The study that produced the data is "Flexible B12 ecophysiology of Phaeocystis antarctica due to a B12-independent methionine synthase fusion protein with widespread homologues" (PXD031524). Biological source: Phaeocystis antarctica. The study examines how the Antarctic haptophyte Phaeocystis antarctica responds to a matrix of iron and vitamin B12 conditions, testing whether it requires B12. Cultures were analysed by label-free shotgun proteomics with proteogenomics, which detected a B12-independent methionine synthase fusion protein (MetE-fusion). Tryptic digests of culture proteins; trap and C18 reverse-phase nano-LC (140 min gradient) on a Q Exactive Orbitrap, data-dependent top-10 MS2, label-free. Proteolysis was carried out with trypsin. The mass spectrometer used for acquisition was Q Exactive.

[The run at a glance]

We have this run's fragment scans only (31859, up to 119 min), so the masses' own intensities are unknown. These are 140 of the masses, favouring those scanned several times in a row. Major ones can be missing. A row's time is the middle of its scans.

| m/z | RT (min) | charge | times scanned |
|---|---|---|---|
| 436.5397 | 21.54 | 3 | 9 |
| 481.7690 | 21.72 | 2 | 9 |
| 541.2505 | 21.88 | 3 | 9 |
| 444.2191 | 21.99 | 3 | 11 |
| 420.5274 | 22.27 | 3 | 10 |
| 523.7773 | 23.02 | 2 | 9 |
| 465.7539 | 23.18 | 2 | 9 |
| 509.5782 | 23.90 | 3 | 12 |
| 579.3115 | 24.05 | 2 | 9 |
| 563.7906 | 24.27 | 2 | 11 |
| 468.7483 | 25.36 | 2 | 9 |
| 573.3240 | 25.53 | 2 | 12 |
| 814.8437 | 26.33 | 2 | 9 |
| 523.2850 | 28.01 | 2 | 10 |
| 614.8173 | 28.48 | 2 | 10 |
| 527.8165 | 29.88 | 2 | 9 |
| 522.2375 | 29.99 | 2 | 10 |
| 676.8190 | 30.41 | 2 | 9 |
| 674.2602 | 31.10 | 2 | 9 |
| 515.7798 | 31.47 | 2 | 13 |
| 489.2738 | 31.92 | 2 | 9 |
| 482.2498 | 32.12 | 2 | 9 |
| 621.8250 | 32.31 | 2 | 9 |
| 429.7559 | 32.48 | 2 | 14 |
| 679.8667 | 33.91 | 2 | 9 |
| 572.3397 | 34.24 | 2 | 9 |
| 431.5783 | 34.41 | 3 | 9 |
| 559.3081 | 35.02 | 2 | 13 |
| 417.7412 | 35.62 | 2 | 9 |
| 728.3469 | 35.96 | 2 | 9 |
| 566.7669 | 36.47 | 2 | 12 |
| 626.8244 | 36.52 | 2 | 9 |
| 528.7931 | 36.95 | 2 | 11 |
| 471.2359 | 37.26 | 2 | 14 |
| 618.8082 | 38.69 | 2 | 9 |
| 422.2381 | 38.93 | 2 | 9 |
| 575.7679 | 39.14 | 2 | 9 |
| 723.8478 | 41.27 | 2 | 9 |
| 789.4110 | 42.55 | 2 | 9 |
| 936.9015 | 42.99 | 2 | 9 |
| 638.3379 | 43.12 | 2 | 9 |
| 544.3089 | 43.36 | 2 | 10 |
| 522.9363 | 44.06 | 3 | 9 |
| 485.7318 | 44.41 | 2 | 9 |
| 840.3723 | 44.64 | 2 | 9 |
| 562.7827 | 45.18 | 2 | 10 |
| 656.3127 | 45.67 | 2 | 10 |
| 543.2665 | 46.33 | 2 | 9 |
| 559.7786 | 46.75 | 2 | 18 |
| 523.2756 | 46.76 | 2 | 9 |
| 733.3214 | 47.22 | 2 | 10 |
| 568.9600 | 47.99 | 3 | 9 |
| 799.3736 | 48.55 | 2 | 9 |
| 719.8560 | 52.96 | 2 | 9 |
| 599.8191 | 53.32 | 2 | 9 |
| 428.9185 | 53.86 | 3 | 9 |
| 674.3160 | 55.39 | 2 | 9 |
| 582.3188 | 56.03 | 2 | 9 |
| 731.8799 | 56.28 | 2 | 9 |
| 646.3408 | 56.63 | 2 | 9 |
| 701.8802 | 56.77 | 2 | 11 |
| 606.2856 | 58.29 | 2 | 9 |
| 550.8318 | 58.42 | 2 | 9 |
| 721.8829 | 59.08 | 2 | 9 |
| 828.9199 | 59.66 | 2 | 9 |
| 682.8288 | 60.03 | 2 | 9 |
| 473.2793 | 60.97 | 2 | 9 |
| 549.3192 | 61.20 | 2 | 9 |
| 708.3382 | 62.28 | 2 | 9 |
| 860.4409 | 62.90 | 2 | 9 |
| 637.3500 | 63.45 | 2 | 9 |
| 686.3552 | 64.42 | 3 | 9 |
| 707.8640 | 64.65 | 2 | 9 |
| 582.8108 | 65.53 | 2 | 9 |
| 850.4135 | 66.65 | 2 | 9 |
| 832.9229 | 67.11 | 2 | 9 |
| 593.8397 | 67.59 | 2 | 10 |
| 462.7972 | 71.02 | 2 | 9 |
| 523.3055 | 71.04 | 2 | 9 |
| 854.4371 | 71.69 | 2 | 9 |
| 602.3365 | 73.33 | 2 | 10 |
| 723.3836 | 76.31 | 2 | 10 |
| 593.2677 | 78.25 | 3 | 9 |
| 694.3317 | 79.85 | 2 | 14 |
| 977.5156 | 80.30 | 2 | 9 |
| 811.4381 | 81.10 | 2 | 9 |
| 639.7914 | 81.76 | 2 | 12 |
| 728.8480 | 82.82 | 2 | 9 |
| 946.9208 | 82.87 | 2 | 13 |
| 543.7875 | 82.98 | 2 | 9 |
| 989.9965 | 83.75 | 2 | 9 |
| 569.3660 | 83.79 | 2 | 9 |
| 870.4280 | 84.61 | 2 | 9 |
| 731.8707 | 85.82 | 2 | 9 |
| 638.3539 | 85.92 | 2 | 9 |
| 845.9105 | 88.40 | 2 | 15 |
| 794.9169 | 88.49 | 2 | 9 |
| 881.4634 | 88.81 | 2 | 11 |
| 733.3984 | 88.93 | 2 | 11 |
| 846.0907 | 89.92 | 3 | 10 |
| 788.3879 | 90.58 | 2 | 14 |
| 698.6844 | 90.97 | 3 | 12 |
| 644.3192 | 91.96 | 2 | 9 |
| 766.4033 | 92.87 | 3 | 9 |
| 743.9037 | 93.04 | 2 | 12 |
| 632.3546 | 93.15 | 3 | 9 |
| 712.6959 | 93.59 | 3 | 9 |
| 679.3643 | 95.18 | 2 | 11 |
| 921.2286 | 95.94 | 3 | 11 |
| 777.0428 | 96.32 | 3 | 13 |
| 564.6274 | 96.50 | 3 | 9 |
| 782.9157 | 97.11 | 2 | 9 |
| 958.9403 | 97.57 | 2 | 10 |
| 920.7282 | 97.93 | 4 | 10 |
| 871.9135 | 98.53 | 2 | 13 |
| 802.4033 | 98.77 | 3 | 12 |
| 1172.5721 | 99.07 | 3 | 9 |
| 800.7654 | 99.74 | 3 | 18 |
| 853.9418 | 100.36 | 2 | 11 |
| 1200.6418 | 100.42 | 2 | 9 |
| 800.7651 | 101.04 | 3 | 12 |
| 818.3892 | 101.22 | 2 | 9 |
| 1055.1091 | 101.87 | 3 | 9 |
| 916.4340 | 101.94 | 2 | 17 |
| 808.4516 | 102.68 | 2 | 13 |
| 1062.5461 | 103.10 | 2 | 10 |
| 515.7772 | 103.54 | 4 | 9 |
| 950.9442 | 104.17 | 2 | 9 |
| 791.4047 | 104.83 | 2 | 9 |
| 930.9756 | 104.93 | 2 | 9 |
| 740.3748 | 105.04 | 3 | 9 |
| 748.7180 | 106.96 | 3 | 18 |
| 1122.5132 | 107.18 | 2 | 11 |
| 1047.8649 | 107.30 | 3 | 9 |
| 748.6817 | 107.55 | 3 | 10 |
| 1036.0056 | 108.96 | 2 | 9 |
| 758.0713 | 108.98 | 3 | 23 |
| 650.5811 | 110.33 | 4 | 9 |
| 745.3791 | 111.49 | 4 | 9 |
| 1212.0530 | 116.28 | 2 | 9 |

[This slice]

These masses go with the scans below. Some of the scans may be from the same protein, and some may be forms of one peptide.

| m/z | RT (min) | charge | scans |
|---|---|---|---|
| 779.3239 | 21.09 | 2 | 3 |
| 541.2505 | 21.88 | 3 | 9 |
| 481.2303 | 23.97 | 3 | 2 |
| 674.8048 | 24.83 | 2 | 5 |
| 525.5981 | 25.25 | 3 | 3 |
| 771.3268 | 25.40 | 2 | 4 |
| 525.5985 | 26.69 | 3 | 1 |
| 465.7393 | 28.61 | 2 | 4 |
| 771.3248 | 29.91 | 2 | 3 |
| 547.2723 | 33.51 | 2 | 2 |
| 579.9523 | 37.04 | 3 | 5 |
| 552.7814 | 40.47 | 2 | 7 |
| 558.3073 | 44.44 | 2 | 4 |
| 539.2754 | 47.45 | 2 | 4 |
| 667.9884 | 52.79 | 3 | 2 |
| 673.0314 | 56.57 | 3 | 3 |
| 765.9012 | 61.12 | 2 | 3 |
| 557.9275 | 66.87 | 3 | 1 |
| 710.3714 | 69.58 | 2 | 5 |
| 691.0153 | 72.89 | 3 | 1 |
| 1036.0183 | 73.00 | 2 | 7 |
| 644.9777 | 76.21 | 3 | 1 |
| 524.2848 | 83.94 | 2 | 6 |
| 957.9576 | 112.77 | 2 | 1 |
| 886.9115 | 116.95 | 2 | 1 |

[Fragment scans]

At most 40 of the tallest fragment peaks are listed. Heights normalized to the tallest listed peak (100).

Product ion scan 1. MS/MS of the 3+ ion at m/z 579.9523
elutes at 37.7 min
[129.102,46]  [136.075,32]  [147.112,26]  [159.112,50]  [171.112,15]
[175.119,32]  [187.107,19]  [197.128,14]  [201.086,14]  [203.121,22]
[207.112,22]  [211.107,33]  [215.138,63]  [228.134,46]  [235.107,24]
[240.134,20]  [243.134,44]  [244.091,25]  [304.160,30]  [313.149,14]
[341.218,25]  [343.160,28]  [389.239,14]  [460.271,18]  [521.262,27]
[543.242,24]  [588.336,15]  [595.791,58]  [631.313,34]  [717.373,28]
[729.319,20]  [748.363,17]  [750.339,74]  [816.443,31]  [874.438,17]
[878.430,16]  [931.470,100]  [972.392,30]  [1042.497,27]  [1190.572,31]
Proposed peptides:
  IEAYAPSQKPEGERY	90%
Protein: Multifunctional fusion protein (rbcS, G9FID9)
Ion assignments:
[129.102,46] [n/a]  [136.075,32] [imm(Y)]  [147.112,26] [n/a]  [159.112,50] [n/a]  [171.112,15] [n/a]
[175.119,32] [n/a]  [187.107,19] [n/a]  [197.128,14] [n/a]  [201.086,14] [n/a]  [203.121,22] [n/a]
[207.112,22] [n/a]  [211.107,33] [n/a]  [215.138,63] [a2]  [228.134,46] [n/a]  [235.107,24] [n/a]
[240.134,20] [n/a]  [243.134,44] [b2]  [244.091,25] [n/a]  [304.160,30] [n/a]  [313.149,14] [internal-PSQ]
[341.218,25] [n/a]  [343.160,28] [n/a]  [389.239,14] [n/a]  [460.271,18] [n/a]  [521.262,27] [n/a]
[543.242,24] [n/a]  [588.336,15] [n/a]  [595.791,58] [y10^2+]  [631.313,34] [y11^2+]  [717.373,28] [n/a]
[729.319,20] [n/a]  [748.363,17] [y13^2+]  [750.339,74] [y6]  [816.443,31] [n/a]  [874.438,17] [n/a]
[878.430,16] [y7]  [931.470,100] [n/a]  [972.392,30] [n/a]  [1042.497,27] [n/a]  [1190.572,31] [y10]

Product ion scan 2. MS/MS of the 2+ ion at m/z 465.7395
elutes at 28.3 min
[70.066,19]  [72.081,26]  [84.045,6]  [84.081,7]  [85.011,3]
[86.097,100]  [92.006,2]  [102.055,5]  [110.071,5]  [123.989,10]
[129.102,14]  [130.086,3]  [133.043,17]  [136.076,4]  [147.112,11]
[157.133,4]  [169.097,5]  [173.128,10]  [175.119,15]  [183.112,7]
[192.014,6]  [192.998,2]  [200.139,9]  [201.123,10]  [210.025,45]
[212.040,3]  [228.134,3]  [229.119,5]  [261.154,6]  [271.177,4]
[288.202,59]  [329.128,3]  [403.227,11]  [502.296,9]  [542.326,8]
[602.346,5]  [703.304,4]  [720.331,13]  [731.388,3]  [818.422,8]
Proposed peptides:
  LDC[Carbamidomethyl]PALNK	95%
Protein: Chaperone protein DnaK (dnaK, G9FI63)
Ion assignments:
[70.066,19] [imm(P)]  [72.081,26] [n/a]  [84.045,6] [n/a]  [84.081,7] [imm(K-NH3)]  [85.011,3] [n/a]
[86.097,100] [imm(L/I)]  [92.006,2] [n/a]  [102.055,5] [n/a]  [110.071,5] [n/a]  [123.989,10] [n/a]
[129.102,14] [y1-H2O]  [130.086,3] [y1-NH3]  [133.043,17] [imm(C(cam))]  [136.076,4] [n/a]  [147.112,11] [y1]
[157.133,4] [n/a]  [169.097,5] [n/a]  [173.128,10] [n/a]  [175.119,15] [n/a]  [183.112,7] [n/a]
[192.014,6] [n/a]  [192.998,2] [n/a]  [200.139,9] [n/a]  [201.123,10] [a2]  [210.025,45] [n/a]
[212.040,3] [n/a]  [228.134,3] [n/a]  [229.119,5] [b2]  [261.154,6] [y2]  [271.177,4] [n/a]
[288.202,59] [n/a]  [329.128,3] [internal-C[Carbamidomethyl]PA]  [403.227,11] [n/a]  [502.296,9] [n/a]  [542.326,8] [y5]
[602.346,5] [n/a]  [703.304,4] [n/a]  [720.331,13] [n/a]  [731.388,3] [n/a]  [818.422,8] [n/a]

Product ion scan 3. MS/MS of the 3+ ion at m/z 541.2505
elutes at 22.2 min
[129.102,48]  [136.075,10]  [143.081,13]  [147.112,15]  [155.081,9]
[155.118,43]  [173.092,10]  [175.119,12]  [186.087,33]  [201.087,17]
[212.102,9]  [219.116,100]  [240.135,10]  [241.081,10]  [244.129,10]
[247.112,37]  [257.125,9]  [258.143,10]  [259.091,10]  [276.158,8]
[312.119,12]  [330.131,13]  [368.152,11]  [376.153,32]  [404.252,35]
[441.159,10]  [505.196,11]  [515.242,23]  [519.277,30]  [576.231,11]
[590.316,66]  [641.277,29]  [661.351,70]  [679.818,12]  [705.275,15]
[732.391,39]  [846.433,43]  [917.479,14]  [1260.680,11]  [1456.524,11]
Proposed peptides:
  M[Oxidation]VEEAEANAAADKEK	99%
Protein: Chaperone protein DnaK (dnaK, G9FI63)
Ion assignments:
[129.102,48] [y1-H2O]  [136.075,10] [n/a]  [143.081,13] [internal-AA]  [147.112,15] [y1]  [155.081,9] [n/a]
[155.118,43] [n/a]  [173.092,10] [internal-EA-CO]  [175.119,12] [n/a]  [186.087,33] [internal-AN]  [201.087,17] [internal-EA]
[212.102,9] [n/a]  [219.116,100] [a2]  [240.135,10] [n/a]  [241.081,10] [internal-EE-H2O]  [244.129,10] [internal-DK]
[247.112,37] [b2]  [257.125,9] [internal-ANA]  [258.143,10] [y2-H2O]  [259.091,10] [internal-EE]  [276.158,8] [y2]
[312.119,12] [internal-EEA-H2O]  [330.131,13] [internal-EEA]  [368.152,11] [n/a]  [376.153,32] [b3]  [404.252,35] [y3]
[441.159,10] [n/a]  [505.196,11] [b4]  [515.242,23] [y10-NH3^2+]  [519.277,30] [y4]  [576.231,11] [b5]
[590.316,66] [y5]  [641.277,29] [b6-CH4SO]  [661.351,70] [y6]  [679.818,12] [n/a]  [705.275,15] [b6]
[732.391,39] [y7]  [846.433,43] [y8]  [917.479,14] [y9]  [1260.680,11] [n/a]  [1456.524,11] [n/a]

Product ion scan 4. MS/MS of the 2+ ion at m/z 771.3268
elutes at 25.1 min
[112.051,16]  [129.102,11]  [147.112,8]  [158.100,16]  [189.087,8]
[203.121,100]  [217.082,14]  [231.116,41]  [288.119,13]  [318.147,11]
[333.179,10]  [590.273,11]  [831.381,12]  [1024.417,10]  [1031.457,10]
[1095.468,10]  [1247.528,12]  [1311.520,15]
Proposed peptides:
  MVAAAPC[Carbamidomethyl]AM[Oxidation]DMTEK	30%
  MVAAAPC[Carbamidomethyl]AMDM[Oxidation]TEK	30%
The site of the modification is ambiguous.
Protein: Uncharacterized protein (PANT1444_LOCUS13248, A0A7S0EVB2), if the peptide is right
Ion assignments, assuming the first:
[112.051,16] [n/a]  [129.102,11] [y1-H2O]  [147.112,8] [y1]  [158.100,16] [n/a]  [189.087,8] [n/a]
[203.121,100] [a2]  [217.082,14] [n/a]  [231.116,41] [b2]  [288.119,13] [n/a]  [318.147,11] [n/a]
[333.179,10] [n/a]  [590.273,11] [n/a]  [831.381,12] [n/a]  [1024.417,10] [n/a]  [1031.457,10] [n/a]
[1095.468,10] [n/a]  [1247.528,12] [n/a]  [1311.520,15] [y12]

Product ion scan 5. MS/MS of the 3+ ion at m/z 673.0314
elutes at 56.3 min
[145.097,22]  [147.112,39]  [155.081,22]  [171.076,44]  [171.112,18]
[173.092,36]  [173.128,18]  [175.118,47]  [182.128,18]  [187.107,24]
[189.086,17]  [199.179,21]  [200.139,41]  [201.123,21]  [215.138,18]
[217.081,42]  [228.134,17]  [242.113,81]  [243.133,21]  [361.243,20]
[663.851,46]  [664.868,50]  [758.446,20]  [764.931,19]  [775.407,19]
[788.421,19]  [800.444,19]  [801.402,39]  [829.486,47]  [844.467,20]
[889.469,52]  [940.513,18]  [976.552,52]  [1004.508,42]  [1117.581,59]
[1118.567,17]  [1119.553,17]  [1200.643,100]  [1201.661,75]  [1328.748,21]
Proposed peptides:
  ATSASATVKPLSQGELDTLK	90%
Protein: Uncharacterized protein (PANT1444_LOCUS20065, A0A7S0I3B8)
Ion assignments:
[145.097,22] [a2]  [147.112,39] [y1]  [155.081,22] [b2-H2O]  [171.076,44] [n/a]  [171.112,18] [n/a]
[173.092,36] [b2]  [173.128,18] [n/a]  [175.118,47] [n/a]  [182.128,18] [n/a]  [187.107,24] [n/a]
[189.086,17] [n/a]  [199.179,21] [n/a]  [200.139,41] [n/a]  [201.123,21] [n/a]  [215.138,18] [n/a]
[217.081,42] [n/a]  [228.134,17] [n/a]  [242.113,81] [b3-H2O]  [243.133,21] [n/a]  [361.243,20] [y3]
[663.851,46] [n/a]  [664.868,50] [y12^2+]  [758.446,20] [n/a]  [764.931,19] [y14^2+]  [775.407,19] [n/a]
[788.421,19] [n/a]  [800.444,19] [y15^2+]  [801.402,39] [n/a]  [829.486,47] [n/a]  [844.467,20] [n/a]
[889.469,52] [n/a]  [940.513,18] [n/a]  [976.552,52] [n/a]  [1004.508,42] [n/a]  [1117.581,59] [n/a]
[1118.567,17] [n/a]  [1119.553,17] [n/a]  [1200.643,100] [y11]  [1201.661,75] [n/a]  [1328.748,21] [y12]

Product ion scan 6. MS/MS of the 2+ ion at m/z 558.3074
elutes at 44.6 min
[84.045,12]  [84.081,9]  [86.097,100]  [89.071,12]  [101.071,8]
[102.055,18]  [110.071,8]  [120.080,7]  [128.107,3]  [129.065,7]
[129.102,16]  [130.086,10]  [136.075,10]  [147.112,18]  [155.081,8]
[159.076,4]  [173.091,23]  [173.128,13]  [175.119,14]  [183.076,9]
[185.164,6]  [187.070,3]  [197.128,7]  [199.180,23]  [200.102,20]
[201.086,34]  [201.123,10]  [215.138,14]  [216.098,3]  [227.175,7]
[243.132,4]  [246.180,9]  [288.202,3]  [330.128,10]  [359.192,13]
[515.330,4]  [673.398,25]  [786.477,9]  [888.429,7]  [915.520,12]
Proposed peptides:
  AEEISAQVLR	99%
Protein: Chaperone protein DnaK (dnaK, G9FI63)
Ion assignments:
[84.045,12] [imm(E-H2O)]  [84.081,9] [n/a]  [86.097,100] [imm(L/I)]  [89.071,12] [n/a]  [101.071,8] [imm(Q)]
[102.055,18] [imm(E)]  [110.071,8] [n/a]  [120.080,7] [n/a]  [128.107,3] [n/a]  [129.065,7] [n/a]
[129.102,16] [n/a]  [130.086,10] [n/a]  [136.075,10] [n/a]  [147.112,18] [n/a]  [155.081,8] [n/a]
[159.076,4] [internal-SA]  [173.091,23] [a2]  [173.128,13] [internal-IS-CO]  [175.119,14] [y1]  [183.076,9] [b2-H2O]
[185.164,6] [n/a]  [187.070,3] [n/a]  [197.128,7] [n/a]  [199.180,23] [n/a]  [200.102,20] [internal-AQ]
[201.086,34] [b2]  [201.123,10] [internal-IS]  [215.138,14] [internal-EI-CO]  [216.098,3] [n/a]  [227.175,7] [n/a]
[243.132,4] [internal-EI]  [246.180,9] [n/a]  [288.202,3] [y2]  [330.128,10] [b3]  [359.192,13] [n/a]
[515.330,4] [y4]  [673.398,25] [y6]  [786.477,9] [y7]  [888.429,7] [n/a]  [915.520,12] [y8]

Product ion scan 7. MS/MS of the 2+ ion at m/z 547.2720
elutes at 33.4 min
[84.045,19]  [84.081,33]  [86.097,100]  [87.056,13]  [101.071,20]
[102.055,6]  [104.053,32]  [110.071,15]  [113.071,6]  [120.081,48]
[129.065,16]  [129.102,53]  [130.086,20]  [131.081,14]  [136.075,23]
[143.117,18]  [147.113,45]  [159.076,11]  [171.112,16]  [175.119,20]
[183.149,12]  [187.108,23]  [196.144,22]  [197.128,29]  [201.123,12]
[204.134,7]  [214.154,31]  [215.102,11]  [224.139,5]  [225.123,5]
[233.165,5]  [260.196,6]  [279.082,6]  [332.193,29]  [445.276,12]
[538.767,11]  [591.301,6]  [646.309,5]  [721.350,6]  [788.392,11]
Proposed peptides:
  QIMM[Oxidation]EIGQK	95%
Protein: Chaperone protein DnaK (dnaK, G9FI63)
Ion assignments:
[84.045,19] [imm(E-H2O)]  [84.081,33] [imm(K-NH3)]  [86.097,100] [imm(L/I)]  [87.056,13] [n/a]  [101.071,20] [a1]
[102.055,6] [imm(E)]  [104.053,32] [imm(M)]  [110.071,15] [n/a]  [113.071,6] [n/a]  [120.081,48] [n/a]
[129.065,16] [n/a]  [129.102,53] [y1-H2O]  [130.086,20] [y1-NH3]  [131.081,14] [n/a]  [136.075,23] [n/a]
[143.117,18] [internal-IG-CO]  [147.113,45] [y1]  [159.076,11] [n/a]  [171.112,16] [internal-IG]  [175.119,20] [n/a]
[183.149,12] [n/a]  [187.108,23] [n/a]  [196.144,22] [n/a]  [197.128,29] [n/a]  [201.123,12] [n/a]
[204.134,7] [n/a]  [214.154,31] [a2]  [215.102,11] [n/a]  [224.139,5] [b2-H2O]  [225.123,5] [b2-NH3]
[233.165,5] [n/a]  [260.196,6] [n/a]  [279.082,6] [internal-MM[Oxidation]]  [332.193,29] [y3]  [445.276,12] [y4]
[538.767,11] [parent-NH3^2+]  [591.301,6] [n/a]  [646.309,5] [n/a]  [721.350,6] [y6]  [788.392,11] [y7-CH4SO]

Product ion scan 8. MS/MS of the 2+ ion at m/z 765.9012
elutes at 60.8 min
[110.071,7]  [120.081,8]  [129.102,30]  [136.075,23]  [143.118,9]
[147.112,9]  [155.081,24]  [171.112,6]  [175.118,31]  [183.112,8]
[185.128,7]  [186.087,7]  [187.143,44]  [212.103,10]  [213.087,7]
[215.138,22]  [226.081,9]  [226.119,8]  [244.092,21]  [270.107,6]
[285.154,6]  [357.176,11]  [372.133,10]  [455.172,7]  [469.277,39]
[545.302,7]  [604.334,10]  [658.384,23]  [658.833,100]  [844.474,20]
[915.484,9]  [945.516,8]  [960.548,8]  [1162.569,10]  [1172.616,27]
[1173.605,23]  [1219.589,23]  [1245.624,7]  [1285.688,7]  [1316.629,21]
Proposed peptides:
  TLPGGC[Carbamidomethyl]TSVLELQR	99%
Protein: Uncharacterized protein (PANT1444_LOCUS20065, A0A7S0I3B8)
Ion assignments:
[110.071,7] [n/a]  [120.081,8] [n/a]  [129.102,30] [n/a]  [136.075,23] [n/a]  [143.118,9] [n/a]
[147.112,9] [n/a]  [155.081,24] [internal-PG]  [171.112,6] [n/a]  [175.118,31] [y1]  [183.112,8] [n/a]
[185.128,7] [n/a]  [186.087,7] [n/a]  [187.143,44] [a2]  [212.103,10] [internal-PGG]  [213.087,7] [n/a]
[215.138,22] [b2]  [226.081,9] [n/a]  [226.119,8] [n/a]  [244.092,21] [n/a]  [270.107,6] [n/a]
[285.154,6] [n/a]  [357.176,11] [n/a]  [372.133,10] [internal-PGGC[Carbamidomethyl]]  [455.172,7] [n/a]  [469.277,39] [n/a]
[545.302,7] [y4]  [604.334,10] [n/a]  [658.384,23] [y5]  [658.833,100] [y12^2+]  [844.474,20] [y7]
[915.484,9] [n/a]  [945.516,8] [y8]  [960.548,8] [n/a]  [1162.569,10] [y10]  [1172.616,27] [n/a]
[1173.605,23] [n/a]  [1219.589,23] [y11]  [1245.624,7] [n/a]  [1285.688,7] [n/a]  [1316.629,21] [n/a]

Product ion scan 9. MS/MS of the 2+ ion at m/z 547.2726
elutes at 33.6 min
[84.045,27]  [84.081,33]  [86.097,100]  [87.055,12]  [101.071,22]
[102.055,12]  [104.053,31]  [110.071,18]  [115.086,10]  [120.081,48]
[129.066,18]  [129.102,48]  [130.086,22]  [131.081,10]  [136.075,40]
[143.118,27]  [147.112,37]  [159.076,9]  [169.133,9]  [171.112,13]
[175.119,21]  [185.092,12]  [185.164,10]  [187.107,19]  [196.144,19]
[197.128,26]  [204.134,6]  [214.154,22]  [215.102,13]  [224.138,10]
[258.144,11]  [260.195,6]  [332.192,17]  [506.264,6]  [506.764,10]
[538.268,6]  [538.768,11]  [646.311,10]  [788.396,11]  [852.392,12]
Proposed peptides:
  QIMM[Oxidation]EIGQK	65%
  QIM[Oxidation]MEIGQK	25%
The site of the modification is ambiguous.
Protein: Chaperone protein DnaK (dnaK, G9FI63)
Ion assignments, assuming the first:
[84.045,27] [imm(E-H2O)]  [84.081,33] [imm(K-NH3)]  [86.097,100] [imm(L/I)]  [87.055,12] [n/a]  [101.071,22] [a1]
[102.055,12] [imm(E)]  [104.053,31] [imm(M)]  [110.071,18] [n/a]  [115.086,10] [n/a]  [120.081,48] [n/a]
[129.066,18] [n/a]  [129.102,48] [y1-H2O]  [130.086,22] [y1-NH3]  [131.081,10] [n/a]  [136.075,40] [n/a]
[143.118,27] [n/a]  [147.112,37] [y1]  [159.076,9] [n/a]  [169.133,9] [n/a]  [171.112,13] [n/a]
[175.119,21] [n/a]  [185.092,12] [n/a]  [185.164,10] [n/a]  [187.107,19] [n/a]  [196.144,19] [n/a]
[197.128,26] [n/a]  [204.134,6] [n/a]  [214.154,22] [a2]  [215.102,13] [n/a]  [224.138,10] [b2-H2O]
[258.144,11] [y2-NH3]  [260.195,6] [n/a]  [332.192,17] [y3]  [506.264,6] [n/a]  [506.764,10] [n/a]
[538.268,6] [parent-H2O^2+]  [538.768,11] [parent-NH3^2+]  [646.311,10] [n/a]  [788.396,11] [y7-CH4SO]  [852.392,12] [y7]

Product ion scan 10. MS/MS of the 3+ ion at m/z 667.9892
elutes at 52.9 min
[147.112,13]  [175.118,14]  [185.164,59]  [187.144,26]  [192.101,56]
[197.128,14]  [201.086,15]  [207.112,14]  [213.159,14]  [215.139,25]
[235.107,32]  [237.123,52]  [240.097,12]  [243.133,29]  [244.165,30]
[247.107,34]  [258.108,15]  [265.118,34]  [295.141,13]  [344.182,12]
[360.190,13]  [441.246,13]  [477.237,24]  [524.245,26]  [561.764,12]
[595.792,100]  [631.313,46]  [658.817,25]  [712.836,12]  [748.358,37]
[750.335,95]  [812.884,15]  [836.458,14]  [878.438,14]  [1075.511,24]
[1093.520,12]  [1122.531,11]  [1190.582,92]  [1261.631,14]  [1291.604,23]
Against scan 1, the neutral mass is about 264.11 Da heavier. Recurring here: scan 1's y6, y7, y10, y10^2+, y11^2+ and y13^2+.
Proposed peptides:
  YTIEAYAPSQKPEGERY	99%
Protein: Multifunctional fusion protein (rbcS, G9FID9)
Ion assignments:
[147.112,13] [n/a]  [175.118,14] [n/a]  [185.164,59] [n/a]  [187.144,26] [internal-TI-CO]  [192.101,56] [n/a]
[197.128,14] [internal-TI-H2O]  [201.086,15] [internal-EA]  [207.112,14] [internal-AY-CO]  [213.159,14] [n/a]  [215.139,25] [internal-TI]
[235.107,32] [internal-AY]  [237.123,52] [a2]  [240.097,12] [n/a]  [243.133,29] [internal-IE]  [244.165,30] [n/a]
[247.107,34] [b2-H2O]  [258.108,15] [n/a]  [265.118,34] [b2]  [295.141,13] [n/a]  [344.182,12] [internal-TIE]
[360.190,13] [b3-H2O]  [441.246,13] [internal-PSQK]  [477.237,24] [internal-IEAY]  [524.245,26] [y4]  [561.764,12] [n/a]
[595.792,100] [y10^2+]  [631.313,46] [y11^2+]  [658.817,25] [n/a]  [712.836,12] [y12^2+]  [748.358,37] [y13^2+]
[750.335,95] [y6]  [812.884,15] [y14^2+]  [836.458,14] [n/a]  [878.438,14] [y7]  [1075.511,24] [y9-H2O]
[1093.520,12] [y9]  [1122.531,11] [n/a]  [1190.582,92] [y10]  [1261.631,14] [y11]  [1291.604,23] [n/a]

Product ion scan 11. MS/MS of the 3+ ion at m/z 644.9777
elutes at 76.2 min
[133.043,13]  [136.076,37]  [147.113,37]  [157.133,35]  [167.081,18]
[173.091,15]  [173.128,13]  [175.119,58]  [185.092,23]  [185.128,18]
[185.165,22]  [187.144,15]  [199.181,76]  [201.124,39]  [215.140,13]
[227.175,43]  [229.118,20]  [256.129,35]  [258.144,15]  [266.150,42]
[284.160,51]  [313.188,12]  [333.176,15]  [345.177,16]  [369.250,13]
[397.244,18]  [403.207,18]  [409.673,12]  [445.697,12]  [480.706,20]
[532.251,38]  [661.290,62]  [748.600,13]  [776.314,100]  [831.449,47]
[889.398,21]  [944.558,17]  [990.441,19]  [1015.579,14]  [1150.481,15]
Proposed peptides:
  ILPSVIC[Carbamidomethyl]C[Carbamidomethyl]TLDEENNR	99%
Protein: Ribosomal protein L6 (rpl6, G9FI75)
Ion assignments:
[133.043,13] [imm(C(cam))]  [136.076,37] [n/a]  [147.113,37] [n/a]  [157.133,35] [n/a]  [167.081,18] [internal-PS-H2O]
[173.091,15] [n/a]  [173.128,13] [n/a]  [175.119,58] [y1]  [185.092,23] [internal-PS]  [185.128,18] [n/a]
[185.165,22] [n/a]  [187.144,15] [internal-TL-CO]  [199.181,76] [a2]  [201.124,39] [internal-LD-CO]  [215.140,13] [internal-TL]
[227.175,43] [b2]  [229.118,20] [internal-LD]  [256.129,35] [n/a]  [258.144,15] [n/a]  [266.150,42] [internal-PSV-H2O]
[284.160,51] [internal-PSV]  [313.188,12] [n/a]  [333.176,15] [n/a]  [345.177,16] [n/a]  [369.250,13] [n/a]
[397.244,18] [internal-LPSV]  [403.207,18] [y3]  [409.673,12] [n/a]  [445.697,12] [n/a]  [480.706,20] [n/a]
[532.251,38] [y4]  [661.290,62] [y5]  [748.600,13] [n/a]  [776.314,100] [y6]  [831.449,47] [n/a]
[889.398,21] [y7]  [944.558,17] [n/a]  [990.441,19] [y8]  [1015.579,14] [n/a]  [1150.481,15] [y9]

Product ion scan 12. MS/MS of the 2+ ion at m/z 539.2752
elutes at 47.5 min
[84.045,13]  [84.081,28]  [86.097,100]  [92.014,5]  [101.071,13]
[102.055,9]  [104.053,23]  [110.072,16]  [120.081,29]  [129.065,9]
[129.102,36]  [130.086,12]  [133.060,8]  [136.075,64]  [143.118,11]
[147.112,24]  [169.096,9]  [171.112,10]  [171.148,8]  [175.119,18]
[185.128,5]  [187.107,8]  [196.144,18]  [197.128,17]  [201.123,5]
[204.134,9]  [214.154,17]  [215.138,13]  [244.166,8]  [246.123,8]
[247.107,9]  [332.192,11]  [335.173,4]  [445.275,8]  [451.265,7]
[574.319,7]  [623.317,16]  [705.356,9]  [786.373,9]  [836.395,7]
Relative to scan 7, this peptide measures about 15.99 Da lighter. The peaks in common include scan 7's y1, y3 and y4. Shifted by that mass: that scan's y6 to 705.36.
Proposed peptides:
  QIMMEIGQK	99%
Protein: Chaperone protein DnaK (dnaK, G9FI63)
Ion assignments:
[84.045,13] [imm(E-H2O)]  [84.081,28] [imm(K-NH3)]  [86.097,100] [imm(L/I)]  [92.014,5] [n/a]  [101.071,13] [a1]
[102.055,9] [imm(E)]  [104.053,23] [imm(M)]  [110.072,16] [n/a]  [120.081,29] [n/a]  [129.065,9] [n/a]
[129.102,36] [y1-H2O]  [130.086,12] [y1-NH3]  [133.060,8] [n/a]  [136.075,64] [n/a]  [143.118,11] [n/a]
[147.112,24] [y1]  [169.096,9] [n/a]  [171.112,10] [n/a]  [171.148,8] [n/a]  [175.119,18] [n/a]
[185.128,5] [n/a]  [187.107,8] [n/a]  [196.144,18] [n/a]  [197.128,17] [n/a]  [201.123,5] [n/a]
[204.134,9] [n/a]  [214.154,17] [a2]  [215.138,13] [n/a]  [244.166,8] [n/a]  [246.123,8] [n/a]
[247.107,9] [n/a]  [332.192,11] [y3]  [335.173,4] [n/a]  [445.275,8] [y4]  [451.265,7] [n/a]
[574.319,7] [y5]  [623.317,16] [n/a]  [705.356,9] [y6]  [786.373,9] [n/a]  [836.395,7] [y7]

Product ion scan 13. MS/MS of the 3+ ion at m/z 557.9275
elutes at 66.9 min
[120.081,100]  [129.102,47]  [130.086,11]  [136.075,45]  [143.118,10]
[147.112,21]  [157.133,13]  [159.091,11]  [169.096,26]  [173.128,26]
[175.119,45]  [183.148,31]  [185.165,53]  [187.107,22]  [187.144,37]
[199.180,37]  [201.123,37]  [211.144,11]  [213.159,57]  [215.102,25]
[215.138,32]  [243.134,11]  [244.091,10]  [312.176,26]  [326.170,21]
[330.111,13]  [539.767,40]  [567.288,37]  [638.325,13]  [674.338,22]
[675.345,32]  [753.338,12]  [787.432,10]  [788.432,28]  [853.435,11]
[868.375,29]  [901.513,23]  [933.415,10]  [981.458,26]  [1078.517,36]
Proposed peptides:
  VDMTFPLDDAPEGHK	99%
Protein: Enoyl reductase (ER) domain-containing protein (PANT1444_LOCUS11994, A0A7S0EQV0)
Ion assignments:
[120.081,100] [imm(F)]  [129.102,47] [y1-H2O]  [130.086,11] [y1-NH3]  [136.075,45] [n/a]  [143.118,10] [n/a]
[147.112,21] [y1]  [157.133,13] [n/a]  [159.091,11] [n/a]  [169.096,26] [n/a]  [173.128,26] [n/a]
[175.119,45] [n/a]  [183.148,31] [n/a]  [185.165,53] [n/a]  [187.107,22] [a2]  [187.144,37] [n/a]
[199.180,37] [n/a]  [201.123,37] [n/a]  [211.144,11] [n/a]  [213.159,57] [n/a]  [215.102,25] [b2]
[215.138,32] [n/a]  [243.134,11] [n/a]  [244.091,10] [n/a]  [312.176,26] [n/a]  [326.170,21] [internal-PLD]
[330.111,13] [n/a]  [539.767,40] [y10^2+]  [567.288,37] [y5]  [638.325,13] [y6]  [674.338,22] [n/a]
[675.345,32] [n/a]  [753.338,12] [y7]  [787.432,10] [n/a]  [788.432,28] [n/a]  [853.435,11] [n/a]
[868.375,29] [y8]  [901.513,23] [n/a]  [933.415,10] [n/a]  [981.458,26] [y9]  [1078.517,36] [y10]

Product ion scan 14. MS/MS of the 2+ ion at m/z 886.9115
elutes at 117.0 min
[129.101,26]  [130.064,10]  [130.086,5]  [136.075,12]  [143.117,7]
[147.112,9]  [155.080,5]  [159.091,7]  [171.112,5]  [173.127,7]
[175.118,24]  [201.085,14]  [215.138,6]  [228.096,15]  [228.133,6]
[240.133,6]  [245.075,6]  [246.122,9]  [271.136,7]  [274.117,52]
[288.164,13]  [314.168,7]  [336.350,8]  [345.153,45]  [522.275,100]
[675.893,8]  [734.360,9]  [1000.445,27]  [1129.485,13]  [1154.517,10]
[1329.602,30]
Proposed peptides:
  SWAVSIEFTDDPHP[Oxidation]R	70%
Protein: Multifunctional fusion protein (rbcS, G9FID9), if the peptide is right
Ion assignments:
[129.101,26] [n/a]  [130.064,10] [n/a]  [130.086,5] [n/a]  [136.075,12] [n/a]  [143.117,7] [internal-AV-CO]
[147.112,9] [n/a]  [155.080,5] [n/a]  [159.091,7] [imm(W)]  [171.112,5] [internal-AV]  [173.127,7] [n/a]
[175.118,24] [y1]  [201.085,14] [n/a]  [215.138,6] [n/a]  [228.096,15] [n/a]  [228.133,6] [n/a]
[240.133,6] [n/a]  [245.075,6] [n/a]  [246.122,9] [a2]  [271.136,7] [y2-NH3]  [274.117,52] [b2]
[288.164,13] [y2]  [314.168,7] [n/a]  [336.350,8] [n/a]  [345.153,45] [b3]  [522.275,100] [y4]
[675.893,8] [n/a]  [734.360,9] [n/a]  [1000.445,27] [y8]  [1129.485,13] [y9]  [1154.517,10] [n/a]
[1329.602,30] [y11]

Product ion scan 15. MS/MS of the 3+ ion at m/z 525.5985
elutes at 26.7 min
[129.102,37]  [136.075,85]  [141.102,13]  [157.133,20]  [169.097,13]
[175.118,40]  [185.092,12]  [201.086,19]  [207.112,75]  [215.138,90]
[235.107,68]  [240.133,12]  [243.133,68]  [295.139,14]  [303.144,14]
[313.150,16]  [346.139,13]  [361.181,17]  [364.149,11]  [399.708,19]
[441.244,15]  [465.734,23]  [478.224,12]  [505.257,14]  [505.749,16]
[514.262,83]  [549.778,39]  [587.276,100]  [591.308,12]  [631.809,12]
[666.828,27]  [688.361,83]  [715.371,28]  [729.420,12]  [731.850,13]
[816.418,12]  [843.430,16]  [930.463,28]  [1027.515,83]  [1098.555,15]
Compared with scan 1, the neutral mass is about 163.06 Da lighter. Shared peaks include scan 1's b2. Shifted by that mass, divided by the ion's charge: that scan's y6 to 587.28 (y5 here), y7 to 715.37 (y6 here), y10 to 1027.52 (y9 here), y10^2+ to 514.26 (y9^2+ here), y11^2+ to 549.78 (y10^2+ here).
Proposed peptides:
  IEAYAPSQKPEGER	99%
Protein: Multifunctional fusion protein (rbcS, G9FID9)
Ion assignments:
[129.102,37] [n/a]  [136.075,85] [imm(Y)]  [141.102,13] [internal-AP-CO]  [157.133,20] [n/a]  [169.097,13] [internal-AP]
[175.118,40] [y1]  [185.092,12] [internal-PS]  [201.086,19] [internal-EA]  [207.112,75] [internal-AY-CO]  [215.138,90] [a2]
[235.107,68] [internal-AY]  [240.133,12] [n/a]  [243.133,68] [b2]  [295.139,14] [internal-PSQ-H2O]  [303.144,14] [n/a]
[313.150,16] [internal-PSQ]  [346.139,13] [internal-EAY-H2O]  [361.181,17] [y3]  [364.149,11] [internal-EAY]  [399.708,19] [n/a]
[441.244,15] [internal-PSQK]  [465.734,23] [y8^2+]  [478.224,12] [n/a]  [505.257,14] [y9-H2O^2+]  [505.749,16] [y9-NH3^2+]
[514.262,83] [y9^2+]  [549.778,39] [y10^2+]  [587.276,100] [y5]  [591.308,12] [n/a]  [631.809,12] [n/a]
[666.828,27] [y12^2+]  [688.361,83] [n/a]  [715.371,28] [y6]  [729.420,12] [n/a]  [731.850,13] [n/a]
[816.418,12] [n/a]  [843.430,16] [y7]  [930.463,28] [y8]  [1027.515,83] [y9]  [1098.555,15] [y10]

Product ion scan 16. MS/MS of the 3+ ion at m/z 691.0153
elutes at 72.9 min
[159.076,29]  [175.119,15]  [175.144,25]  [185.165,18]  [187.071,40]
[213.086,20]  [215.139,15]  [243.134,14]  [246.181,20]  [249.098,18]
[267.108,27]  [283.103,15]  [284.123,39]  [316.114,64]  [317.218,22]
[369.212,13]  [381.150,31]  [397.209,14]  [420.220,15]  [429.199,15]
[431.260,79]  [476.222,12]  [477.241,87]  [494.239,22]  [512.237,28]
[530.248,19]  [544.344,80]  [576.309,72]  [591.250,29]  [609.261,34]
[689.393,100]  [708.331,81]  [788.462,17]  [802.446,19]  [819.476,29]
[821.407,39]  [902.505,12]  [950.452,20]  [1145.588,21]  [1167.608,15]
Proposed peptides:
  DAELTPDAIDQNVLVGGSTR	99%
Protein: Chaperone protein DnaK (dnaK, G9FI63)
Ion assignments:
[159.076,29] [a2]  [175.119,15] [y1]  [175.144,25] [n/a]  [185.165,18] [n/a]  [187.071,40] [b2]
[213.086,20] [internal-PD]  [215.139,15] [internal-LT]  [243.134,14] [internal-EL]  [246.181,20] [n/a]  [249.098,18] [n/a]
[267.108,27] [n/a]  [283.103,15] [n/a]  [284.123,39] [internal-PDA]  [316.114,64] [b3]  [317.218,22] [n/a]
[369.212,13] [n/a]  [381.150,31] [n/a]  [397.209,14] [internal-PDAI]  [420.220,15] [y4]  [429.199,15] [b4]
[431.260,79] [n/a]  [476.222,12] [n/a]  [477.241,87] [y5]  [494.239,22] [n/a]  [512.237,28] [b5-H2O]
[530.248,19] [b5]  [544.344,80] [n/a]  [576.309,72] [y6]  [591.250,29] [n/a]  [609.261,34] [n/a]
[689.393,100] [y7]  [708.331,81] [n/a]  [788.462,17] [y8]  [802.446,19] [n/a]  [819.476,29] [n/a]
[821.407,39] [n/a]  [902.505,12] [y9]  [950.452,20] [n/a]  [1145.588,21] [y11]  [1167.608,15] [n/a]

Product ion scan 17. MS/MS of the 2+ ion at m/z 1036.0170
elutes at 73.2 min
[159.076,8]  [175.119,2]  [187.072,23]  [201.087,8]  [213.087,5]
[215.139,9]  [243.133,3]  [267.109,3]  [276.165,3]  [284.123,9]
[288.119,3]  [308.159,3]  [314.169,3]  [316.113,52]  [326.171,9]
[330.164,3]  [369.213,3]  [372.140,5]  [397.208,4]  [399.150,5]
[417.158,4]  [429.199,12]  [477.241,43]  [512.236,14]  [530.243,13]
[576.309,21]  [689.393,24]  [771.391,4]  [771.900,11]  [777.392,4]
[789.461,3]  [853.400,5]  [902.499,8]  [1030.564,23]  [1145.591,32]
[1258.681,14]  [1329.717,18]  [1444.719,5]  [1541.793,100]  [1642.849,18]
Same neutral mass as scan 16, at another charge and at about the same time. Shared peaks include that scan's b4, b5, y1, y5, y6, y7, y9 and y11.
Proposed peptides:
  DAELTPDAIDQNVLVGGSTR	99%
Protein: Chaperone protein DnaK (dnaK, G9FI63)
Ion assignments:
[159.076,8] [a2]  [175.119,2] [y1]  [187.072,23] [b2]  [201.087,8] [internal-AE]  [213.087,5] [internal-PD]
[215.139,9] [internal-LT]  [243.133,3] [internal-EL]  [267.109,3] [n/a]  [276.165,3] [y2]  [284.123,9] [internal-PDA]
[288.119,3] [a3]  [308.159,3] [n/a]  [314.169,3] [internal-AEL]  [316.113,52] [b3]  [326.171,9] [n/a]
[330.164,3] [n/a]  [369.213,3] [n/a]  [372.140,5] [n/a]  [397.208,4] [internal-PDAI]  [399.150,5] [n/a]
[417.158,4] [n/a]  [429.199,12] [b4]  [477.241,43] [y5]  [512.236,14] [b5-H2O]  [530.243,13] [b5]
[576.309,21] [y6]  [689.393,24] [y7]  [771.391,4] [y15^2+]  [771.900,11] [n/a]  [777.392,4] [n/a]
[789.461,3] [n/a]  [853.400,5] [n/a]  [902.499,8] [y9]  [1030.564,23] [y10]  [1145.591,32] [y11]
[1258.681,14] [y12]  [1329.717,18] [y13]  [1444.719,5] [y14]  [1541.793,100] [y15]  [1642.849,18] [y16]

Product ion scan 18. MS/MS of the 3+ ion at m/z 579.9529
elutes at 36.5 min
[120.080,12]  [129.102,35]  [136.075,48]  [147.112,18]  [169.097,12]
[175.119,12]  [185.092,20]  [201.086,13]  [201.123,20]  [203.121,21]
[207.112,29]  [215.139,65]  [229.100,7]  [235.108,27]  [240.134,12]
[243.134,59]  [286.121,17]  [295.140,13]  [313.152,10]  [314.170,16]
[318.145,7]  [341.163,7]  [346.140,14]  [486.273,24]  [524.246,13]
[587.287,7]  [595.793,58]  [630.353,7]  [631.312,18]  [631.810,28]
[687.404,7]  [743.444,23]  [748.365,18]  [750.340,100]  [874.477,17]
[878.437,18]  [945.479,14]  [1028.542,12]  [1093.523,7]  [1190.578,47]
The same precursor as scan 1. The peaks in common include that scan's b2, y6, y7, y10, y10^2+, y11^2+ and y13^2+.
Proposed peptides:
  IEAYAPSQKPEGERY	99%
Protein: Multifunctional fusion protein (rbcS, G9FID9)
Ion assignments:
[120.080,12] [n/a]  [129.102,35] [n/a]  [136.075,48] [imm(Y)]  [147.112,18] [n/a]  [169.097,12] [internal-AP]
[175.119,12] [n/a]  [185.092,20] [internal-PS]  [201.086,13] [internal-EA]  [201.123,20] [n/a]  [203.121,21] [n/a]
[207.112,29] [internal-AY-CO]  [215.139,65] [a2]  [229.100,7] [n/a]  [235.108,27] [internal-AY]  [240.134,12] [n/a]
[243.134,59] [b2]  [286.121,17] [n/a]  [295.140,13] [internal-PSQ-H2O]  [313.152,10] [internal-PSQ]  [314.170,16] [b3]
[318.145,7] [y5-H2O^2+]  [341.163,7] [n/a]  [346.140,14] [n/a]  [486.273,24] [n/a]  [524.246,13] [y4]
[587.287,7] [n/a]  [595.793,58] [y10^2+]  [630.353,7] [n/a]  [631.312,18] [y11^2+]  [631.810,28] [n/a]
[687.404,7] [n/a]  [743.444,23] [n/a]  [748.365,18] [y13^2+]  [750.340,100] [y6]  [874.477,17] [n/a]
[878.437,18] [y7]  [945.479,14] [n/a]  [1028.542,12] [n/a]  [1093.523,7] [y9]  [1190.578,47] [y10]

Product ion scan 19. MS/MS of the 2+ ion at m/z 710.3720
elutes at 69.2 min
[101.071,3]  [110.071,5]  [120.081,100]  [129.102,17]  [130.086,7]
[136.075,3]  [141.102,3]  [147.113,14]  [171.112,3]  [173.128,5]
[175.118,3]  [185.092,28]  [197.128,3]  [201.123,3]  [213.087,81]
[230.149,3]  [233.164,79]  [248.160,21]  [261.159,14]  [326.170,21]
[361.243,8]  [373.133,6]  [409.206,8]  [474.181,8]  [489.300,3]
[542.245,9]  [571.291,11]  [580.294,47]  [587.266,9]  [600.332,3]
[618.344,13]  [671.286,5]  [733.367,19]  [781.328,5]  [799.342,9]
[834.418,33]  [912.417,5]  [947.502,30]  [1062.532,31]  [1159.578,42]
Proposed peptides:
  FLPDLTDEQITK	99%
Protein: Multifunctional fusion protein (rbcS, G9FID9)
Ion assignments:
[101.071,3] [imm(Q)]  [110.071,5] [n/a]  [120.081,100] [imm(F)]  [129.102,17] [y1-H2O]  [130.086,7] [y1-NH3]
[136.075,3] [n/a]  [141.102,3] [n/a]  [147.113,14] [y1]  [171.112,3] [n/a]  [173.128,5] [n/a]
[175.118,3] [n/a]  [185.092,28] [internal-PD-CO]  [197.128,3] [n/a]  [201.123,3] [n/a]  [213.087,81] [internal-PD]
[230.149,3] [y2-H2O]  [233.164,79] [a2]  [248.160,21] [y2]  [261.159,14] [b2]  [326.170,21] [internal-LPD]
[361.243,8] [y3]  [373.133,6] [internal-DEQ]  [409.206,8] [n/a]  [474.181,8] [internal-TDEQ]  [489.300,3] [y4]
[542.245,9] [internal-PDLTD]  [571.291,11] [y10-H2O^2+]  [580.294,47] [y10^2+]  [587.266,9] [n/a]  [600.332,3] [y5-H2O]
[618.344,13] [y5]  [671.286,5] [internal-PDLTDE]  [733.367,19] [y6]  [781.328,5] [n/a]  [799.342,9] [n/a]
[834.418,33] [y7]  [912.417,5] [n/a]  [947.502,30] [y8]  [1062.532,31] [y9]  [1159.578,42] [y10]

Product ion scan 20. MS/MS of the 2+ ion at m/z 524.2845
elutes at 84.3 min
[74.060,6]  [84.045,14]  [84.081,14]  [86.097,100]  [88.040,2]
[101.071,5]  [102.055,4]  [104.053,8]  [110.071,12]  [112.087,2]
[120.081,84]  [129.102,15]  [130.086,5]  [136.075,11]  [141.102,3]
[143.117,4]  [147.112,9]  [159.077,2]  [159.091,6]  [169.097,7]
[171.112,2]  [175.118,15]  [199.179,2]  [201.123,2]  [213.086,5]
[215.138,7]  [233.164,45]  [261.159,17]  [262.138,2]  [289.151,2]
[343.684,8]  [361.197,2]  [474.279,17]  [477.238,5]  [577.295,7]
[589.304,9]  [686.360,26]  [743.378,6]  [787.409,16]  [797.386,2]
Proposed peptides: not identified

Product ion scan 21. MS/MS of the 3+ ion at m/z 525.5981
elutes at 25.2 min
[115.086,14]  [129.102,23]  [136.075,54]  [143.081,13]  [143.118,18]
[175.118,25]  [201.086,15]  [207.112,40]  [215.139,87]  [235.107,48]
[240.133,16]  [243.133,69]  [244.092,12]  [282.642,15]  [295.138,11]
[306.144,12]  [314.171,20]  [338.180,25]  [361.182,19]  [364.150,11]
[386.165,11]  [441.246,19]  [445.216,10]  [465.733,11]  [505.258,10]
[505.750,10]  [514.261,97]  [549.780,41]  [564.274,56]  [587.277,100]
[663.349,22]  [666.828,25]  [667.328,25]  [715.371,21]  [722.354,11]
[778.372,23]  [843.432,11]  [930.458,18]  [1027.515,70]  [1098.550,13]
Same precursor as scan 15. Shared peaks include scan 15's y7, y8, y8^2+, y9, y9^2+, y10, y10^2+ and y12^2+.
Proposed peptides:
  IEAYAPSQKPEGER	99%
Protein: Multifunctional fusion protein (rbcS, G9FID9)
Ion assignments:
[115.086,14] [n/a]  [129.102,23] [n/a]  [136.075,54] [imm(Y)]  [143.081,13] [n/a]  [143.118,18] [n/a]
[175.118,25] [y1]  [201.086,15] [internal-EA]  [207.112,40] [internal-AY-CO]  [215.139,87] [a2]  [235.107,48] [internal-AY]
[240.133,16] [n/a]  [243.133,69] [b2]  [244.092,12] [n/a]  [282.642,15] [n/a]  [295.138,11] [n/a]
[306.144,12] [internal-AYA]  [314.171,20] [b3]  [338.180,25] [n/a]  [361.182,19] [y3]  [364.150,11] [internal-EAY]
[386.165,11] [n/a]  [441.246,19] [internal-PSQK]  [445.216,10] [n/a]  [465.733,11] [y8^2+]  [505.258,10] [y9-H2O^2+]
[505.750,10] [y9-NH3^2+]  [514.261,97] [y9^2+]  [549.780,41] [y10^2+]  [564.274,56] [n/a]  [587.277,100] [y5]
[663.349,22] [n/a]  [666.828,25] [y12^2+]  [667.328,25] [y12^2+ isotope]  [715.371,21] [y6]  [722.354,11] [n/a]
[778.372,23] [n/a]  [843.432,11] [y7]  [930.458,18] [y8]  [1027.515,70] [y9]  [1098.550,13] [y10]

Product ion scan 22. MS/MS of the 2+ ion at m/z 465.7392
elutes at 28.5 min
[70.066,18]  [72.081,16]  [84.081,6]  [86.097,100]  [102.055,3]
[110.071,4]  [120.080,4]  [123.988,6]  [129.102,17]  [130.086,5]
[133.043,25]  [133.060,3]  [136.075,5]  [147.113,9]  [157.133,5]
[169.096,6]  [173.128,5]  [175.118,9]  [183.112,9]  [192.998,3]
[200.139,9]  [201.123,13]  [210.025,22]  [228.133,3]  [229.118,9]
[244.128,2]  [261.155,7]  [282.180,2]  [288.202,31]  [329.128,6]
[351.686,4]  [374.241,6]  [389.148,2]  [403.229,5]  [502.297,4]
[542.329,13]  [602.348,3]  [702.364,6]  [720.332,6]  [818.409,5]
The same precursor as scan 2 and at about the same time. Shared peaks include scan 2's b2, y1, y2 and y5.
Proposed peptides:
  LDC[Carbamidomethyl]PALNK	99%
Protein: Chaperone protein DnaK (dnaK, G9FI63)
Ion assignments:
[70.066,18] [imm(P)]  [72.081,16] [n/a]  [84.081,6] [imm(K-NH3)]  [86.097,100] [imm(L/I)]  [102.055,3] [n/a]
[110.071,4] [n/a]  [120.080,4] [n/a]  [123.988,6] [n/a]  [129.102,17] [y1-H2O]  [130.086,5] [y1-NH3]
[133.043,25] [imm(C(cam))]  [133.060,3] [n/a]  [136.075,5] [n/a]  [147.113,9] [y1]  [157.133,5] [n/a]
[169.096,6] [internal-PA]  [173.128,5] [n/a]  [175.118,9] [n/a]  [183.112,9] [n/a]  [192.998,3] [n/a]
[200.139,9] [internal-LN-CO]  [201.123,13] [a2]  [210.025,22] [n/a]  [228.133,3] [internal-LN]  [229.118,9] [b2]
[244.128,2] [y2-NH3]  [261.155,7] [y2]  [282.180,2] [internal-PAL]  [288.202,31] [n/a]  [329.128,6] [internal-C[Carbamidomethyl]PA]
[351.686,4] [y6^2+]  [374.241,6] [y3]  [389.148,2] [b3]  [403.229,5] [n/a]  [502.297,4] [n/a]
[542.329,13] [y5]  [602.348,3] [n/a]  [702.364,6] [y6]  [720.332,6] [n/a]  [818.409,5] [n/a]

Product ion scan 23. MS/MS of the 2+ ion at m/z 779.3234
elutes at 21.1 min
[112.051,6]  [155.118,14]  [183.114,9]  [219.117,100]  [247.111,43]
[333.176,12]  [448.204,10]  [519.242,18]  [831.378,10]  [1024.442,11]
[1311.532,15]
Proposed peptides:
  M[Oxidation]VAAAPC[Carbamidomethyl]AMDM[Oxidation]TEK	30%
  M[Oxidation]VAAAPC[Carbamidomethyl]AM[Oxidation]DMTEK	30%
The site of the modification is ambiguous.
Protein: Uncharacterized protein (PANT1444_LOCUS13248, A0A7S0EVB2), if the peptide is right
Ion assignments, assuming the first:
[112.051,6] [n/a]  [155.118,14] [n/a]  [183.114,9] [b2-CH4SO]  [219.117,100] [a2]  [247.111,43] [b2]
[333.176,12] [n/a]  [448.204,10] [n/a]  [519.242,18] [n/a]  [831.378,10] [n/a]  [1024.442,11] [n/a]
[1311.532,15] [y12]

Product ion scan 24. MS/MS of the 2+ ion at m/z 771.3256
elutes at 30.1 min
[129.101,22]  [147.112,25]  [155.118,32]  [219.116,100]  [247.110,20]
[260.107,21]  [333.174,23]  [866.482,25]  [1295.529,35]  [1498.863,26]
Proposed peptides:
  M[Oxidation]VAAAPC[Carbamidomethyl]AMDMTEK	60%
Protein: Uncharacterized protein (PANT1444_LOCUS13248, A0A7S0EVB2), if the peptide is right
Ion assignments:
[129.101,22] [y1-H2O]  [147.112,25] [y1]  [155.118,32] [n/a]  [219.116,100] [a2]  [247.110,20] [b2]
[260.107,21] [n/a]  [333.174,23] [n/a]  [866.482,25] [n/a]  [1295.529,35] [y12]  [1498.863,26] [n/a]

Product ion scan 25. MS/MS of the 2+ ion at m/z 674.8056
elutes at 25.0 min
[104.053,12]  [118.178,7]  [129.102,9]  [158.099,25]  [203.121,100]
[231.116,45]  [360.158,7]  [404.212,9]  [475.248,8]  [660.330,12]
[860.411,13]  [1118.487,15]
Proposed peptides:
  MVEEAEANAAADK	99%
Protein: Chaperone protein DnaK (dnaK, G9FI63)
Ion assignments:
[104.053,12] [imm(M)]  [118.178,7] [n/a]  [129.102,9] [y1-H2O]  [158.099,25] [n/a]  [203.121,100] [a2]
[231.116,45] [b2]  [360.158,7] [b3]  [404.212,9] [y4]  [475.248,8] [y5]  [660.330,12] [y7]
[860.411,13] [y9]  [1118.487,15] [y11]

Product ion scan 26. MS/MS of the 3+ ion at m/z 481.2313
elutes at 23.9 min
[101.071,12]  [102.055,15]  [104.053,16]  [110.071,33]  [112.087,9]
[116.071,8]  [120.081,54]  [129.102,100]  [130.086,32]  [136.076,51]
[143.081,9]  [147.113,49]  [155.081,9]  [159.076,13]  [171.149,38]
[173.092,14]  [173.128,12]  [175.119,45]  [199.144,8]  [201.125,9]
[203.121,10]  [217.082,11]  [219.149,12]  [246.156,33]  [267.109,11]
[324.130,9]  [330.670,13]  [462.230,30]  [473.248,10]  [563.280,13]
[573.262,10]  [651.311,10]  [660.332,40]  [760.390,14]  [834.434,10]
Proposed peptides:
  VVEHEGMPTSEAR	99%
Protein: RNA helicase (PANT1444_LOCUS19043, A0A7S0I0Q3)
Ion assignments:
[101.071,12] [n/a]  [102.055,15] [imm(E)]  [104.053,16] [imm(M)]  [110.071,33] [imm(H)]  [112.087,9] [imm(R-NH3)]
[116.071,8] [n/a]  [120.081,54] [n/a]  [129.102,100] [n/a]  [130.086,32] [n/a]  [136.076,51] [n/a]
[143.081,9] [n/a]  [147.113,49] [n/a]  [155.081,9] [n/a]  [159.076,13] [n/a]  [171.149,38] [a2]
[173.092,14] [n/a]  [173.128,12] [n/a]  [175.119,45] [y1]  [199.144,8] [b2]  [201.125,9] [n/a]
[203.121,10] [n/a]  [217.082,11] [n/a]  [219.149,12] [n/a]  [246.156,33] [y2]  [267.109,11] [n/a]
[324.130,9] [internal-HEG]  [330.670,13] [y6^2+]  [462.230,30] [y4]  [473.248,10] [n/a]  [563.280,13] [y5]
[573.262,10] [n/a]  [651.311,10] [b6]  [660.332,40] [y6]  [760.390,14] [n/a]  [834.434,10] [n/a]

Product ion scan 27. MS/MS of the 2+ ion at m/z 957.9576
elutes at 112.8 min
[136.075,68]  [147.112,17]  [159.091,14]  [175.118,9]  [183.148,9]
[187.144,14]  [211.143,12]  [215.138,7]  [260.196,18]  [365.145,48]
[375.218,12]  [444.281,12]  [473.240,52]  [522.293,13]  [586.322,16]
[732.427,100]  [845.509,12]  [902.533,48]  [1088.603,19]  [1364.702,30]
Proposed peptides:
  NSYWEM[Oxidation]WGLPLFDIK	99%
Protein: Multifunctional fusion protein (rbcS, G9FID9)
Ion assignments:
[136.075,68] [imm(Y)]  [147.112,17] [y1]  [159.091,14] [imm(W)]  [175.118,9] [n/a]  [183.148,9] [internal-LP-CO]
[187.144,14] [n/a]  [211.143,12] [internal-LP]  [215.138,7] [n/a]  [260.196,18] [y2]  [365.145,48] [b3]
[375.218,12] [y3]  [444.281,12] [n/a]  [473.240,52] [internal-PLFD]  [522.293,13] [y4]  [586.322,16] [internal-PLFDI]
[732.427,100] [y6]  [845.509,12] [y7]  [902.533,48] [y8]  [1088.603,19] [y9]  [1364.702,30] [y11]

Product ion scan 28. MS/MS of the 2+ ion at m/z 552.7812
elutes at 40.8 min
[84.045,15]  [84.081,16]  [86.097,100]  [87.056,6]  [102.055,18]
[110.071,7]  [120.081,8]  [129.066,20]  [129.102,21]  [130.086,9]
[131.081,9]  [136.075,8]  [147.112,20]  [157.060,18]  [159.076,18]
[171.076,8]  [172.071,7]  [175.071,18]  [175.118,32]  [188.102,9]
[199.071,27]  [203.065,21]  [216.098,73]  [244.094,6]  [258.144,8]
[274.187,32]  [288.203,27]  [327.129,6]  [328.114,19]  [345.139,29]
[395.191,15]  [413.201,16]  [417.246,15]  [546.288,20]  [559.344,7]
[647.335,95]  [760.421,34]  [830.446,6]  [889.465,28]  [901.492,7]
Proposed peptides:
  TNEITEELR	99%
Protein: Chaperone protein DnaK (dnaK, G9FI63)
Ion assignments:
[84.045,15] [imm(E-H2O)]  [84.081,16] [n/a]  [86.097,100] [imm(L/I)]  [87.056,6] [imm(N)]  [102.055,18] [imm(E)]
[110.071,7] [n/a]  [120.081,8] [n/a]  [129.066,20] [n/a]  [129.102,21] [n/a]  [130.086,9] [n/a]
[131.081,9] [n/a]  [136.075,8] [n/a]  [147.112,20] [n/a]  [157.060,18] [n/a]  [159.076,18] [n/a]
[171.076,8] [n/a]  [172.071,7] [n/a]  [175.071,18] [n/a]  [175.118,32] [y1]  [188.102,9] [a2]
[199.071,27] [b2-NH3]  [203.065,21] [n/a]  [216.098,73] [b2]  [244.094,6] [internal-NE]  [258.144,8] [n/a]
[274.187,32] [n/a]  [288.203,27] [y2]  [327.129,6] [b3-H2O]  [328.114,19] [b3-NH3]  [345.139,29] [b3]
[395.191,15] [n/a]  [413.201,16] [n/a]  [417.246,15] [y3]  [546.288,20] [y4]  [559.344,7] [n/a]
[647.335,95] [y5]  [760.421,34] [y6]  [830.446,6] [n/a]  [889.465,28] [y7]  [901.492,7] [n/a]

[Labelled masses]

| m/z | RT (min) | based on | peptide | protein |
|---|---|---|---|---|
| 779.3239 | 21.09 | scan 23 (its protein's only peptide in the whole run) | M[Oxidation]VAAAPC[Carbamidomethyl]AMDM[Oxidation]TEK (only a guess) | Uncharacterized protein (A0A7S0EVB2), if the peptide is right (rests on one peptide) |
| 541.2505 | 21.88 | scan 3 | M[Oxidation]VEEAEANAAADKEK | dnaK |
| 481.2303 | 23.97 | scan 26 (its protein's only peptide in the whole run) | VVEHEGMPTSEAR | RNA helicase (A0A7S0I0Q3) (rests on one peptide) |
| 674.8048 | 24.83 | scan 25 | MVEEAEANAAADK | dnaK |
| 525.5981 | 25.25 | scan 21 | IEAYAPSQKPEGER | rbcS |
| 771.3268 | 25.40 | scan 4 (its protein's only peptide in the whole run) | MVAAAPC[Carbamidomethyl]AM[Oxidation]DMTEK (only a guess) | Uncharacterized protein (A0A7S0EVB2), if the peptide is right (rests on one peptide) |
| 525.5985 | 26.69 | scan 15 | IEAYAPSQKPEGER | rbcS |
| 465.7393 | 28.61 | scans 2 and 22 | LDC[Carbamidomethyl]PALNK | dnaK |
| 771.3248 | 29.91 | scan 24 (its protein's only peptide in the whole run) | M[Oxidation]VAAAPC[Carbamidomethyl]AMDMTEK (uncertain) | Uncharacterized protein (A0A7S0EVB2), if the peptide is right (rests on one peptide) |
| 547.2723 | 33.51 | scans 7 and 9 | QIMM[Oxidation]EIGQK | dnaK |
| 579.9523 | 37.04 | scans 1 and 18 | IEAYAPSQKPEGERY | rbcS |
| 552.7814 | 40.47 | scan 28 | TNEITEELR | dnaK |
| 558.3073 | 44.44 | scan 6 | AEEISAQVLR | dnaK |
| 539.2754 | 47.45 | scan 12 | QIMMEIGQK | dnaK |
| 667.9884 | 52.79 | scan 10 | YTIEAYAPSQKPEGERY | rbcS |
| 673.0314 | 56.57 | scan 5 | ATSASATVKPLSQGELDTLK | Uncharacterized protein (A0A7S0I3B8) |
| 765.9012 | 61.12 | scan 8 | TLPGGC[Carbamidomethyl]TSVLELQR | Uncharacterized protein (A0A7S0I3B8) |
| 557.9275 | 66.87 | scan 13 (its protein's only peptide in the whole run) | VDMTFPLDDAPEGHK | Enoyl reductase (ER) domain-containing protein (A0A7S0EQV0) (rests on one peptide) |
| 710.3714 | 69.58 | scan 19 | FLPDLTDEQITK | rbcS |
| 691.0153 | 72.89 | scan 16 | DAELTPDAIDQNVLVGGSTR | dnaK |
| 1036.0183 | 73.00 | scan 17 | DAELTPDAIDQNVLVGGSTR | dnaK |
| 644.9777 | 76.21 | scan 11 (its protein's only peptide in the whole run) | ILPSVIC[Carbamidomethyl]C[Carbamidomethyl]TLDEENNR | rpl6 (rests on one peptide) |
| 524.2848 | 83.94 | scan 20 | not assigned | - |
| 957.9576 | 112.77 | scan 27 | NSYWEM[Oxidation]WGLPLFDIK | rbcS |
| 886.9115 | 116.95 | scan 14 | SWAVSIEFTDDPHP[Oxidation]R (uncertain) | rbcS, if the peptide is right |

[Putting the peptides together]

- Scans 1, 10, 15, 18, 19, 21 and 27: 5 peptides of Multifunctional fusion protein (rbcS, G9FID9). These scans cover residues 10-21, 45-59 and 123-139 of its 139 residues. Scan 14 may belong here too.
- Scans 2, 3, 6, 7, 9, 12, 16, 17, 22, 25 and 28: 7 peptides of Chaperone protein DnaK (dnaK, G9FI63). These scans cover residues 77-85, 100-107, 111-120, 320-339, 509-523 and 587-595 of its 621 residues.
- Scans 5 and 8: 2 peptides of Uncharacterized protein (PANT1444_LOCUS20065, A0A7S0I3B8). These scans cover residues 154-167 and 222-241 of its 356 residues.